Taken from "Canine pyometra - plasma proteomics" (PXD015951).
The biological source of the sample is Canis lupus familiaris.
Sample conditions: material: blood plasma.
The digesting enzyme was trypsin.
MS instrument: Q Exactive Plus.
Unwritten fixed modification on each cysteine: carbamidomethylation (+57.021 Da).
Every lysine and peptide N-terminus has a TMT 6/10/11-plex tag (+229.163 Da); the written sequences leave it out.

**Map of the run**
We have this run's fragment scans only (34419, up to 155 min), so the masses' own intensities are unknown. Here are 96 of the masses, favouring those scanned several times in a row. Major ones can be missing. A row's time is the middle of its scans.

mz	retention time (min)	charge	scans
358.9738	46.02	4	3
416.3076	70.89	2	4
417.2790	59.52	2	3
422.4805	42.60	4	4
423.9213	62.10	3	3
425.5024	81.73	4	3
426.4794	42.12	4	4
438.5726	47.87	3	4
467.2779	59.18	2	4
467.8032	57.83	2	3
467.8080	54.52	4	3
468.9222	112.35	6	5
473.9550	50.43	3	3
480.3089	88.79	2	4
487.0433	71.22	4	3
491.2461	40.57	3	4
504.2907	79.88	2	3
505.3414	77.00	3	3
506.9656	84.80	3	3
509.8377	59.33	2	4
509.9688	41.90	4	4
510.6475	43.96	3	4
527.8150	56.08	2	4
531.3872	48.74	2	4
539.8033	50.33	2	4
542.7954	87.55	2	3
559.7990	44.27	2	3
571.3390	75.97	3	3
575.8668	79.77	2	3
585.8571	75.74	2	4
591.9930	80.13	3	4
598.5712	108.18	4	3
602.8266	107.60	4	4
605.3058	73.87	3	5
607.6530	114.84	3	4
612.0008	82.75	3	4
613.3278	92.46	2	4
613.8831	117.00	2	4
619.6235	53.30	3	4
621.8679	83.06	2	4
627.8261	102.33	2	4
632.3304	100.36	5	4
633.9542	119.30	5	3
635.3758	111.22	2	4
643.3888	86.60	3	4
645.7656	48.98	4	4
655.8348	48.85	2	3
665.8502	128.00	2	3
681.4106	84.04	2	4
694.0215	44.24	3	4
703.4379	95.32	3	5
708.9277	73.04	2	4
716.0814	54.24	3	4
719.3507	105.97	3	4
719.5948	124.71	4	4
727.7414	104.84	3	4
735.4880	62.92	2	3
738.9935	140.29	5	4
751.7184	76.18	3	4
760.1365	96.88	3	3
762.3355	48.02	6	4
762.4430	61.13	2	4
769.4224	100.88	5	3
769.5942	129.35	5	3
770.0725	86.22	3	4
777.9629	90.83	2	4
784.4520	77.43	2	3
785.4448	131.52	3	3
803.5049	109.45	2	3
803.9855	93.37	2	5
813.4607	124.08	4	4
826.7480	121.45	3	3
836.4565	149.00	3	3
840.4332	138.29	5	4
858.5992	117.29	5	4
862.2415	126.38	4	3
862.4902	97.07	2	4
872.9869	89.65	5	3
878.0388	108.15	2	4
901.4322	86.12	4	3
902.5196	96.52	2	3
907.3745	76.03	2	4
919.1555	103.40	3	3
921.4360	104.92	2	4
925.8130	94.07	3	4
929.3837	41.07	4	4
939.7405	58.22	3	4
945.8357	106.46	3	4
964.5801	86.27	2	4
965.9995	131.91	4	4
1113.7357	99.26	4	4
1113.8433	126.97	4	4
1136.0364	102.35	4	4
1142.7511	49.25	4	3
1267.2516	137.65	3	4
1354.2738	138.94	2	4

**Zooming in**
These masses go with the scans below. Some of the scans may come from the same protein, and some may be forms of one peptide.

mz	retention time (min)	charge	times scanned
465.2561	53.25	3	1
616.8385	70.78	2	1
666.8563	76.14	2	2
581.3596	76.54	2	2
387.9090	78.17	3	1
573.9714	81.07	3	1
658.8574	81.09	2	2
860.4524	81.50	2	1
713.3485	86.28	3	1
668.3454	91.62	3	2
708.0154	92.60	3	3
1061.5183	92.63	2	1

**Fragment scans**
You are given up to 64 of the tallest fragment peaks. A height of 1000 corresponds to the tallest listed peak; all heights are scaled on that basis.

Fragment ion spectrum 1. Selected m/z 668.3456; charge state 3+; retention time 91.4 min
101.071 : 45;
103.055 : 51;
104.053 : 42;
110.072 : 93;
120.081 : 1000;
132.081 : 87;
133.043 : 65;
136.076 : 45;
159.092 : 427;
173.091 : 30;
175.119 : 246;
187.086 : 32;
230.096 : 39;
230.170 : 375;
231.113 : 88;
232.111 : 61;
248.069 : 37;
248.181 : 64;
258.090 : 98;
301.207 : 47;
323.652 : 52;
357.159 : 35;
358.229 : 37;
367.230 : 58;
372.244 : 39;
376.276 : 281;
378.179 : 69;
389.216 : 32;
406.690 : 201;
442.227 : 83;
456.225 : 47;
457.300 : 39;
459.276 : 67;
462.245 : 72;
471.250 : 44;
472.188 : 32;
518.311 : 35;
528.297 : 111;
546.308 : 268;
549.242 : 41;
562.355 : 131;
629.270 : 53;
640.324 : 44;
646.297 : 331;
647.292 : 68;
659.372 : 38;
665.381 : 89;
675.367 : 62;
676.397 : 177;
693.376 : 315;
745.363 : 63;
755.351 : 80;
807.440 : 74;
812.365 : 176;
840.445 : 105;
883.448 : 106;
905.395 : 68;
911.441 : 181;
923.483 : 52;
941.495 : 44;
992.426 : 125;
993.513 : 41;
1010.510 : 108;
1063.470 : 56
Labelled peaks: 376.276 (y1) | 562.355 (y2) | 676.397 (y3) | 807.440 (y4) | 993.513 (y5) | 367.230 (b1) | 640.324 (b4) | 755.351 (b5) | 378.179 (b5^2) | 812.365 (b6) | 406.690 (b6^2) | 911.441 (b7) | 456.225 (b7^2) | 1010.510 (b8) | 659.372 (y3-NH3) | 883.448 (a7) | 104.053 (imm M) | 110.072 (imm H) | 159.092 (imm W) | 230.170 (cleaved tag)
First choice: HGTDDGVVWMNWK
Estimated confidence: 0.99
Lower-ranked matches: none
From: Fibrinogen beta chain (FGB, A0A8C0SGZ1)
Probably co-isolated: AASSFFTASCVPCVDR [z=3] - 175.119 (y1) | 372.244 (b2) | 389.216 (y3) | 459.276 (b3) | 546.308 (b4) | 549.242 (y4) | 646.297 (y5) | 693.376 (b5) | 745.363 (y6) | 840.445 (b6) | 905.395 (y7) | 941.495 (b7) | 992.426 (y8) | 1063.470 (y9)

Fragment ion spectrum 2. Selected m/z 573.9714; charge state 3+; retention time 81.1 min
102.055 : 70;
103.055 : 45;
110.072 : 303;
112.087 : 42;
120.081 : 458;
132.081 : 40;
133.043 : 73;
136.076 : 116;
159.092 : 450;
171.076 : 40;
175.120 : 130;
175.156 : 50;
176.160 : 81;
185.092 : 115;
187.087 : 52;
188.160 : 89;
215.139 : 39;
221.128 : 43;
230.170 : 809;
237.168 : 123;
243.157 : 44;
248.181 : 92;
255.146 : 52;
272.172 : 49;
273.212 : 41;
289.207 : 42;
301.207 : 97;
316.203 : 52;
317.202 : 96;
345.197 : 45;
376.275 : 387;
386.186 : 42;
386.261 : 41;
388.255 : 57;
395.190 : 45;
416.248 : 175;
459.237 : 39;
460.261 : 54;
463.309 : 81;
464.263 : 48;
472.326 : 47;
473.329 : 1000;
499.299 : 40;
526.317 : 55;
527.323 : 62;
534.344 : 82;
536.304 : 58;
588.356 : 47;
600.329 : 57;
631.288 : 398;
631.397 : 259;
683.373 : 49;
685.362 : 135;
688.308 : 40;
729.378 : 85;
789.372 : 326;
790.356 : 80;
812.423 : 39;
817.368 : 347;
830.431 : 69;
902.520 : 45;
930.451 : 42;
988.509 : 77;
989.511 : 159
Labelled peaks: 376.275 (y1) | 473.329 (y2) | 237.168 (y2^2) | 588.356 (y3) | 345.197 (b1) | 459.237 (b2) | 631.288 (b4) | 817.368 (b5) | 930.451 (b6) | 536.304 (y7-H2O^2) | 317.202 (a1) | 789.372 (a5) | 159.092 (imm W) | 230.170 (cleaved tag)
First choice: DNDGWITTDPK
Estimated confidence: 0.99
Lower-ranked matches: none
From: Fibrinogen beta chain (FGB, A0A8C0SGZ1)

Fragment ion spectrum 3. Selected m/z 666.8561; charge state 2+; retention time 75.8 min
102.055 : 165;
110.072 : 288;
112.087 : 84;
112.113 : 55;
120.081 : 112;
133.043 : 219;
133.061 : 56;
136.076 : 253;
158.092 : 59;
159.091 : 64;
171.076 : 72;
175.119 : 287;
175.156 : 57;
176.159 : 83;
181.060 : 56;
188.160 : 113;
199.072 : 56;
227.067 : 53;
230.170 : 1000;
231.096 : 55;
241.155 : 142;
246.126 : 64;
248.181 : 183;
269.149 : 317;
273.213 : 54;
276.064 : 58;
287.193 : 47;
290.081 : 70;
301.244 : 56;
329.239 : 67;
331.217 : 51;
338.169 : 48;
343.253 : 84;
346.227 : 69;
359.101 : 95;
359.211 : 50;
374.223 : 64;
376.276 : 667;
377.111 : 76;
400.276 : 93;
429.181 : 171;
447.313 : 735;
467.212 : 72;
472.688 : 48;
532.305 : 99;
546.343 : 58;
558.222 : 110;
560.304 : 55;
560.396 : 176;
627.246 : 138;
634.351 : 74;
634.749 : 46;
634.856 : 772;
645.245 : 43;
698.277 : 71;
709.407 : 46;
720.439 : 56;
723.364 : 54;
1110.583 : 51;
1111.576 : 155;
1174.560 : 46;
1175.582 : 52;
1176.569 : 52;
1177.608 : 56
Labelled peaks: 376.276 (y1) | 287.193 (b1) | 374.223 (b2) | 560.304 (b3) | 723.364 (b4) | 546.343 (y3-CH4SO) | 709.407 (y4-CH4SO) | 346.227 (a2) | 532.305 (a3) | 634.856 (p-CH4SO^2) | 136.076 (imm Y) | 159.091 (imm W) | 230.170 (cleaved tag)
First choice: GSWYSM[Oxidation]K
Estimated confidence: 0.95
Lower-ranked matches: none
From: Fibrinogen beta chain (FGB, A0A8C0SGZ1)

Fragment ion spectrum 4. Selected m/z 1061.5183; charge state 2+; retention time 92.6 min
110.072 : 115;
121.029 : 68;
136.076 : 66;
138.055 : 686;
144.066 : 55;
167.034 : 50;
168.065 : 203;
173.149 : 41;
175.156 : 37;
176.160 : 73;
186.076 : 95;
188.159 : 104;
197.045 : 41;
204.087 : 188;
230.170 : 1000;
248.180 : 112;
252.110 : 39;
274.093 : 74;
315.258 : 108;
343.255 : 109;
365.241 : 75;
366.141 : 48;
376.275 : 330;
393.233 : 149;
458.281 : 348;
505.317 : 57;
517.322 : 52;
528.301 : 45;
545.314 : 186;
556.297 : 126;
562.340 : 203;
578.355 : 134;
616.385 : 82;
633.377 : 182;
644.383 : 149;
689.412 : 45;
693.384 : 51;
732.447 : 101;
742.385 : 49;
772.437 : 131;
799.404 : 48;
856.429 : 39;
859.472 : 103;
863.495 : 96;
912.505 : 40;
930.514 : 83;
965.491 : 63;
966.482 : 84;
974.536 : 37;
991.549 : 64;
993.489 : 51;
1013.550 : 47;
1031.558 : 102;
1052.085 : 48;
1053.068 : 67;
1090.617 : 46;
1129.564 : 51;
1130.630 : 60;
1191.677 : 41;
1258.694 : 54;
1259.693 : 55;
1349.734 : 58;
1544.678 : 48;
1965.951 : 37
Labelled peaks: 376.275 (y1) | 578.355 (y3) | 693.384 (y4) | 966.482 (y6) | 1129.564 (y7) | 393.233 (b1) | 556.297 (b2) | 742.385 (b3) | 799.404 (b4) | 856.429 (b5) | 993.489 (b6) | 1544.678 (b10) | 365.241 (a1) | 528.301 (a2) | 965.491 (a6) | 252.110 (int(GGH)) | 110.072 (imm H) | 136.076 (imm Y) | 230.170 (cleaved tag)
First choice: YYWGGHYSWDMAK
Estimated confidence: 0.99
Lower-ranked matches: none
From: Fibrinogen beta chain (FGB, A0A8C0SGZ1)
Probably co-isolated: IDSVQSATVQMVAGEK [z=2] - 458.281 (b2) | 505.317 (y2) | 545.314 (b3) | 562.340 (y3) | 633.377 (y4) | 644.383 (b4) | 732.447 (y5) | 859.472 (b6) | 863.495 (y6) | 930.514 (b7) | 991.549 (y7) | 1031.558 (b8) | 1090.617 (y8) | 1130.630 (b9) | 1258.694 (b10) | 1349.734 (y11)

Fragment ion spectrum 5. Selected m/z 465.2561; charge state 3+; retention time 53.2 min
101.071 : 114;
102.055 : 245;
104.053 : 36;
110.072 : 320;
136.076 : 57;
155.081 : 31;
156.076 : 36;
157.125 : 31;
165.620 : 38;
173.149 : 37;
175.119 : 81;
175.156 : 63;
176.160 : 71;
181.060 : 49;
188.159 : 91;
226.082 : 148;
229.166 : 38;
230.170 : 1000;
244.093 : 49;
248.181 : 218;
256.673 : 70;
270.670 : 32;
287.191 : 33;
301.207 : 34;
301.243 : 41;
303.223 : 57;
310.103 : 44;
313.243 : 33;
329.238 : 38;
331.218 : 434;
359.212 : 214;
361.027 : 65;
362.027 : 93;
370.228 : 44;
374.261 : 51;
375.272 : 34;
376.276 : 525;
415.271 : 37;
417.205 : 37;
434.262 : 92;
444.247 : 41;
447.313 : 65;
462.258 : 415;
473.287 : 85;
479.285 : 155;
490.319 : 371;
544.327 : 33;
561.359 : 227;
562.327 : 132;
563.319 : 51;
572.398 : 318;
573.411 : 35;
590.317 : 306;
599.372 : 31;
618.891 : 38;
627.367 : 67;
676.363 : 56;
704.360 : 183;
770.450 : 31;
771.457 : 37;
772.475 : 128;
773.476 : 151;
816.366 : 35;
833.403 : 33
Labelled peaks: 376.276 (y1) | 490.319 (y2) | 561.359 (y3) | 331.218 (b1) | 462.258 (b2) | 590.317 (b3) | 704.360 (b4) | 833.403 (b5) | 544.327 (y3-NH3) | 444.247 (b2-H2O) | 303.223 (a1) | 434.262 (a2) | 562.327 (a3) | 676.363 (a4) | 101.071 (imm Q) | 102.055 (imm E) | 104.053 (imm M) | 230.170 (cleaved tag)
First choice: TMQNEANK
Estimated confidence: 0.99
Lower-ranked matches: none
From: Fibrinogen beta chain (FGB, A0A8C0SGZ1)

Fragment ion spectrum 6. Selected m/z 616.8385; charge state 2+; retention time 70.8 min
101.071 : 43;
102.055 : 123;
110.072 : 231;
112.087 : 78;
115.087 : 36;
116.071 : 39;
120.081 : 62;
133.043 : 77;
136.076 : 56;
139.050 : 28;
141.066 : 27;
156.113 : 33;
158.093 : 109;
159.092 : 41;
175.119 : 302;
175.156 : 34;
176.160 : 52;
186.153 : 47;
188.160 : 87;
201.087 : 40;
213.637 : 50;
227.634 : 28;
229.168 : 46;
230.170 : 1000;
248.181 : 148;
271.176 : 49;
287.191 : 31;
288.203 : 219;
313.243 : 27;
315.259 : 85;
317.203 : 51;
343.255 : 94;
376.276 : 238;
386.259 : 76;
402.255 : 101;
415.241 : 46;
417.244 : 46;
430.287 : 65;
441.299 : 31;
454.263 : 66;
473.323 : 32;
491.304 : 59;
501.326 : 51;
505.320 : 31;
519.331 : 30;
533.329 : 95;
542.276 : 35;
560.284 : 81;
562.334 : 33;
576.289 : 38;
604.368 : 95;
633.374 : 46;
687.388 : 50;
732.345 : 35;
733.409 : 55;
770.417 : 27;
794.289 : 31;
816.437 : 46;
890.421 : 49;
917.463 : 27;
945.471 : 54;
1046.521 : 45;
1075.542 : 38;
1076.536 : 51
Labelled peaks: 175.119 (y1) | 288.203 (y2) | 417.244 (y3) | 890.421 (y7) | 343.255 (b1) | 430.287 (b2) | 687.388 (b4) | 816.437 (b5) | 945.471 (b6) | 158.093 (y1-NH3) | 271.176 (y2-NH3) | 315.259 (a1) | 101.071 (imm Q) | 102.055 (imm E) | 112.087 (imm R-NH3) | 230.170 (cleaved tag)
First choice: LSEQEELR
Estimated confidence: 0.99
Lower-ranked matches: none
From: EMILIN-2 (EMILIN2, A0A8C0RW19)

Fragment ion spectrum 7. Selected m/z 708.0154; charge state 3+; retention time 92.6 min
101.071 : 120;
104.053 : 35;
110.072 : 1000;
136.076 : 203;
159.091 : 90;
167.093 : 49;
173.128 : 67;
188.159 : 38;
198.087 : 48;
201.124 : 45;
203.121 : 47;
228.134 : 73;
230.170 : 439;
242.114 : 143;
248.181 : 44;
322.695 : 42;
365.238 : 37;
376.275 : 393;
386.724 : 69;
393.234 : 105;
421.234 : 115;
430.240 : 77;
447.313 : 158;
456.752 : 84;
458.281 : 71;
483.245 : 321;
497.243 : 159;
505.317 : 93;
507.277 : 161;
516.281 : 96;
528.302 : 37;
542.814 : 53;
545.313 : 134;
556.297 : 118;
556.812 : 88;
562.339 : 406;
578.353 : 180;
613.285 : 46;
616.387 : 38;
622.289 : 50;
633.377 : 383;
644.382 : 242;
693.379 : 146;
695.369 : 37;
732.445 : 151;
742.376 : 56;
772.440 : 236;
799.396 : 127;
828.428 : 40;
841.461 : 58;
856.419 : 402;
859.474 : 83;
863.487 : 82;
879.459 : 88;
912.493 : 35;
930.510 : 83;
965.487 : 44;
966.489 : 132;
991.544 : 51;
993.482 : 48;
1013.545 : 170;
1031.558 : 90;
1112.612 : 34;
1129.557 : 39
The same neutral mass as scan 4, at another charge and at about the same time. Recurring here: that scan's b4, b5, b6, y1, y3, y4, y6 and y7.
Labelled peaks: 376.275 (y1) | 447.313 (y2) | 578.353 (y3) | 693.379 (y4) | 879.459 (y5) | 966.489 (y6) | 1129.557 (y7) | 393.234 (b1) | 556.297 (b2) | 742.376 (b3) | 799.396 (b4) | 856.419 (b5) | 993.482 (b6) | 497.243 (b6^2) | 622.289 (b8^2) | 613.285 (b8-H2O^2) | 365.238 (a1) | 528.302 (a2) | 828.428 (a5) | 965.487 (a6) | 104.053 (imm M) | 110.072 (imm H) | 136.076 (imm Y) | 159.091 (imm W) | 230.170 (cleaved tag)
First choice: YYWGGHYSWDMAK
Estimated confidence: 0.99
Lower-ranked matches: none
From: Fibrinogen beta chain (FGB, A0A8C0SGZ1)
Probably co-isolated: IDSVQSATVQMVAGEK [z=3] - 458.281 (b2) | 505.317 (y2) | 545.313 (b3) | 562.339 (y3) | 633.377 (y4) | 644.382 (b4) | 732.445 (y5) | 772.440 (b5) | 859.474 (b6) | 863.487 (y6) | 930.510 (b7) | 991.544 (y7) | 1031.558 (b8)

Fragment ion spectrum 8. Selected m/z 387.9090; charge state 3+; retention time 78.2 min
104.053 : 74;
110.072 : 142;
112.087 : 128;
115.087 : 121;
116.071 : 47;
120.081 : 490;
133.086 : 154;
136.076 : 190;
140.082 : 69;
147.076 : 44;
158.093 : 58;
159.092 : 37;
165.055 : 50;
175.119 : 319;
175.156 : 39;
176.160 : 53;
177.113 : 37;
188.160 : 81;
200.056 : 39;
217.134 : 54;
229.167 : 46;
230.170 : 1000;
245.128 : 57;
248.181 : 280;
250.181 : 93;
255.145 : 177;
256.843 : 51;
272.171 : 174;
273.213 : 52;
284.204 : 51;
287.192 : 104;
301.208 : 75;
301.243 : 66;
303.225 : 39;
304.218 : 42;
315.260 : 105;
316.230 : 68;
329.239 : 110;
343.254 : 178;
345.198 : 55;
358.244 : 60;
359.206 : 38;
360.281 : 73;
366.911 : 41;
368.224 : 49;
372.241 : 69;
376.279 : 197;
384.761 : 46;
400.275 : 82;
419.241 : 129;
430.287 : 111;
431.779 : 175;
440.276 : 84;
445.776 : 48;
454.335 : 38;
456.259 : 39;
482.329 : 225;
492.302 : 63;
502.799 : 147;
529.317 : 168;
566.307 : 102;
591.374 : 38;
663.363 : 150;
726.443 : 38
Labelled peaks: 175.119 (y1) | 272.171 (y2) | 419.241 (y3) | 566.307 (y4) | 663.363 (y5) | 343.254 (b1) | 250.181 (b2^2) | 372.241 (b4^2) | 445.776 (b5^2) | 158.093 (y1-NH3) | 255.145 (y2-NH3) | 482.329 (b2-NH3) | 726.443 (b4-NH3) | 315.260 (a1) | 112.087 (imm R-NH3) | 120.081 (imm F) | 230.170 (cleaved tag)
First choice: IRPFFPR
Estimated confidence: 0.99
Lower-ranked matches: none
From: Fibrinogen beta chain (FGB, A0A8C0SGZ1)

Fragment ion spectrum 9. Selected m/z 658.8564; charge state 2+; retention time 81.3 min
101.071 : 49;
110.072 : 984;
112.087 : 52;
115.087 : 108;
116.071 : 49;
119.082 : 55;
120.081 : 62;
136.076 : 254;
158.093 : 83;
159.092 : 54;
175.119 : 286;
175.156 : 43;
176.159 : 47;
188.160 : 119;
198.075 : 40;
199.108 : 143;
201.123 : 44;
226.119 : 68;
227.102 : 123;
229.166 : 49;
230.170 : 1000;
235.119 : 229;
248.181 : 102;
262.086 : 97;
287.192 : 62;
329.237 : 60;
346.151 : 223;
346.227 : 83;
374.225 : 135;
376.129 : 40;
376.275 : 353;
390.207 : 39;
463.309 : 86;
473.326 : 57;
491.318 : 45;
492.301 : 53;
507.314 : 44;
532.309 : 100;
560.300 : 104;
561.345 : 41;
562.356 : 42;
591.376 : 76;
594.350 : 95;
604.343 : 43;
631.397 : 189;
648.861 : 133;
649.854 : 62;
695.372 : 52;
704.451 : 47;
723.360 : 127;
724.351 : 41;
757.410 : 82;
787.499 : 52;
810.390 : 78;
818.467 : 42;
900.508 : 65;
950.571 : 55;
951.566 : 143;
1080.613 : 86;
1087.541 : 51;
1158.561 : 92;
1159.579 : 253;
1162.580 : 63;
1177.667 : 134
Against scan 3, the neutral mass is about 16.00 Da lighter. The peaks in common include that scan's b1, b2, b3, b4 and y1.
Labelled peaks: 376.275 (y1) | 507.314 (y2) | 594.350 (y3) | 757.410 (y4) | 287.192 (b1) | 374.225 (b2) | 560.300 (b3) | 723.360 (b4) | 810.390 (b5) | 346.227 (a2) | 532.309 (a3) | 695.372 (a4) | 649.854 (p-H2O^2) | 136.076 (imm Y) | 159.092 (imm W) | 230.170 (cleaved tag)
First choice: GSWYSMK
Estimated confidence: 0.99
Lower-ranked matches: none
From: Fibrinogen beta chain (FGB, A0A8C0SGZ1)

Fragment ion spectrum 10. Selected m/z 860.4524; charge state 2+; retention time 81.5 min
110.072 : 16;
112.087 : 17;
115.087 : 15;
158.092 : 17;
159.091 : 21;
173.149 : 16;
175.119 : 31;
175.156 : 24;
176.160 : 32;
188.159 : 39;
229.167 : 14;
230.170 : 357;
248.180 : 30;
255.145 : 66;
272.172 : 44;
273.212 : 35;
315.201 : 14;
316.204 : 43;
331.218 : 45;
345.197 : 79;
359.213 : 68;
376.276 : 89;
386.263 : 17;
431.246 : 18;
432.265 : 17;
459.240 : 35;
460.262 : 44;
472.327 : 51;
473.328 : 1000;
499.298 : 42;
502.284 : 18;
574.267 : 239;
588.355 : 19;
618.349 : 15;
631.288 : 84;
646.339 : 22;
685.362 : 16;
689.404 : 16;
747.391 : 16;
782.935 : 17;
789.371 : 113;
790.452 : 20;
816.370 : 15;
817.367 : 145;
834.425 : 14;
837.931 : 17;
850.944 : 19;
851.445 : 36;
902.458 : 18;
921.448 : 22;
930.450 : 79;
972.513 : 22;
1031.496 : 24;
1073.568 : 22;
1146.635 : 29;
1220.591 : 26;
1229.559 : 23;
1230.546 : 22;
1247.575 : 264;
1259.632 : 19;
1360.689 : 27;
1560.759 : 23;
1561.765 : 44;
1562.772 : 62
The same neutral mass as scan 2, in a different charge state and at about the same time. The peaks in common include scan 2's b1, b2, b4, b5, b6, y1, y2 and y3.
Labelled peaks: 376.276 (y1) | 473.328 (y2) | 588.355 (y3) | 689.404 (y4) | 790.452 (y5) | 1146.635 (y8) | 345.197 (b1) | 459.240 (b2) | 574.267 (b3) | 631.288 (b4) | 817.367 (b5) | 930.450 (b6) | 1031.496 (b7) | 1247.575 (b9) | 1229.559 (b9-H2O) | 1230.546 (b9-NH3) | 431.246 (a2) | 789.371 (a5) | 902.458 (a6) | 851.445 (p-H2O^2) | 159.091 (imm W) | 230.170 (cleaved tag)
First choice: DNDGWITTDPK
Estimated confidence: 0.99
Lower-ranked matches: none
From: Fibrinogen beta chain (FGB, A0A8C0SGZ1)

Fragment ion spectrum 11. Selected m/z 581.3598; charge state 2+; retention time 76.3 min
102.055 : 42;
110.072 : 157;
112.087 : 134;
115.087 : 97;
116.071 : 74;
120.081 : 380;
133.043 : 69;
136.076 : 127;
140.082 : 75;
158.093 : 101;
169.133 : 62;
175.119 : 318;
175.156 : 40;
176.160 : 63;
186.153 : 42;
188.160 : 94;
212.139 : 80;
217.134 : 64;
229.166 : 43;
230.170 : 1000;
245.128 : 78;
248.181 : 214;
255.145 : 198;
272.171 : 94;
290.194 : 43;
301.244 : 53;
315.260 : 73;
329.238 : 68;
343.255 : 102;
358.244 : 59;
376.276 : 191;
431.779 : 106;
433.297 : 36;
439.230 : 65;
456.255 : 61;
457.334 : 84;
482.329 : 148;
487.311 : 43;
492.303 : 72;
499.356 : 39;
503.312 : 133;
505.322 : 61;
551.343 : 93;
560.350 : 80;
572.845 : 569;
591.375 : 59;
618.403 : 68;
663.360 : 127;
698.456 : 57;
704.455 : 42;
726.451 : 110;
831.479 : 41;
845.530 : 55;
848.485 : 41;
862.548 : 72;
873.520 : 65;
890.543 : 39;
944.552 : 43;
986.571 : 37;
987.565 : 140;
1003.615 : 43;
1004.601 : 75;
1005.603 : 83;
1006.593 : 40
Same neutral mass as scan 8, at another charge, but 2 min earlier. Shared peaks include that scan's b1, y1, y2 and y5.
Labelled peaks: 175.119 (y1) | 272.171 (y2) | 663.360 (y5) | 343.255 (b1) | 499.356 (b2) | 890.543 (b5) | 158.093 (y1-NH3) | 255.145 (y2-NH3) | 482.329 (b2-NH3) | 726.451 (b4-NH3) | 873.520 (b5-NH3) | 315.260 (a1) | 862.548 (a5) | 572.845 (p-NH3^2) | 112.087 (imm R-NH3) | 120.081 (imm F) | 230.170 (cleaved tag)
First choice: IRPFFPR
Estimated confidence: 0.85
Lower-ranked matches: none
From: Fibrinogen beta chain (FGB, A0A8C0SGZ1)

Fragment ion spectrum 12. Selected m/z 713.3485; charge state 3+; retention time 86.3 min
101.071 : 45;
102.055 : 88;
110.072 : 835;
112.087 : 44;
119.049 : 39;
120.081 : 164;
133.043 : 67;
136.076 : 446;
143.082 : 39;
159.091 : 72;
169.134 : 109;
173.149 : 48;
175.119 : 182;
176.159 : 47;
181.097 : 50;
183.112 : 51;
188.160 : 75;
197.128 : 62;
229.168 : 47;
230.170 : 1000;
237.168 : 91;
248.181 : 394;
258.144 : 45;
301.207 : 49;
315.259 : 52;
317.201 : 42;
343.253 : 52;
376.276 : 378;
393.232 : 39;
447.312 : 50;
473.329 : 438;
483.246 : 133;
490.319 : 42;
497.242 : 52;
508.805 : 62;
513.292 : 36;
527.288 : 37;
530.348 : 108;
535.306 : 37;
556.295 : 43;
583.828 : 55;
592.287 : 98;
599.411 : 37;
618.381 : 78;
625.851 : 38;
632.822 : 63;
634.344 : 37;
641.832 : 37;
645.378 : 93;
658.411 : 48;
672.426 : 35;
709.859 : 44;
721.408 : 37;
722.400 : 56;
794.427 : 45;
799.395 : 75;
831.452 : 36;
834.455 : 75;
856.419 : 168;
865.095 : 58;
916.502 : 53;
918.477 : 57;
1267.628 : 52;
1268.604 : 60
Against scan 7, the neutral mass is about 16.00 Da heavier. The peaks in common include scan 7's b1, b2, b4, b5, b6^2, y1 and y2.
Labelled peaks: 376.276 (y1) | 447.312 (y2) | 393.232 (b1) | 556.295 (b2) | 799.395 (b4) | 856.419 (b5) | 497.242 (b6^2) | 530.348 (y3-CH4SO) | 645.378 (y4-CH4SO) | 831.452 (y5-CH4SO) | 110.072 (imm H) | 136.076 (imm Y) | 159.091 (imm W) | 230.170 (cleaved tag)
First choice: YYWGGHYSWDM[Oxidation]AK
Estimated confidence: 0.95
Lower-ranked matches: none
From: Fibrinogen beta chain (FGB, A0A8C0SGZ1)

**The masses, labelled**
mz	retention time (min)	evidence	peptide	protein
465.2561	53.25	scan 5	TMQNEANK	FGB
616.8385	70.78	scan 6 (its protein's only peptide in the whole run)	LSEQEELR	EMILIN2 (rests on one peptide)
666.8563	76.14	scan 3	GSWYSM[Oxidation]K	FGB
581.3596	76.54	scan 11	IRPFFPR	FGB
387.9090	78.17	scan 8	IRPFFPR	FGB
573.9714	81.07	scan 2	DNDGWITTDPK	FGB
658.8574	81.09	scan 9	GSWYSMK	FGB
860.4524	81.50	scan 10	DNDGWITTDPK	FGB
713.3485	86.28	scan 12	YYWGGHYSWDM[Oxidation]AK	FGB
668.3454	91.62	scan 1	HGTDDGVVWMNWK	FGB
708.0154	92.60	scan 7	YYWGGHYSWDMAK	FGB
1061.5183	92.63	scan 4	YYWGGHYSWDMAK	FGB

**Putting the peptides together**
- Scans 1, 2, 3, 4, 5, 7, 8, 9, 10, 11 and 12: 6 peptides of Fibrinogen beta chain (FGB, A0A8C0SGZ1). These scans cover residues 364-371, 415-425, 450-482 and 488-494 of its 495 residues.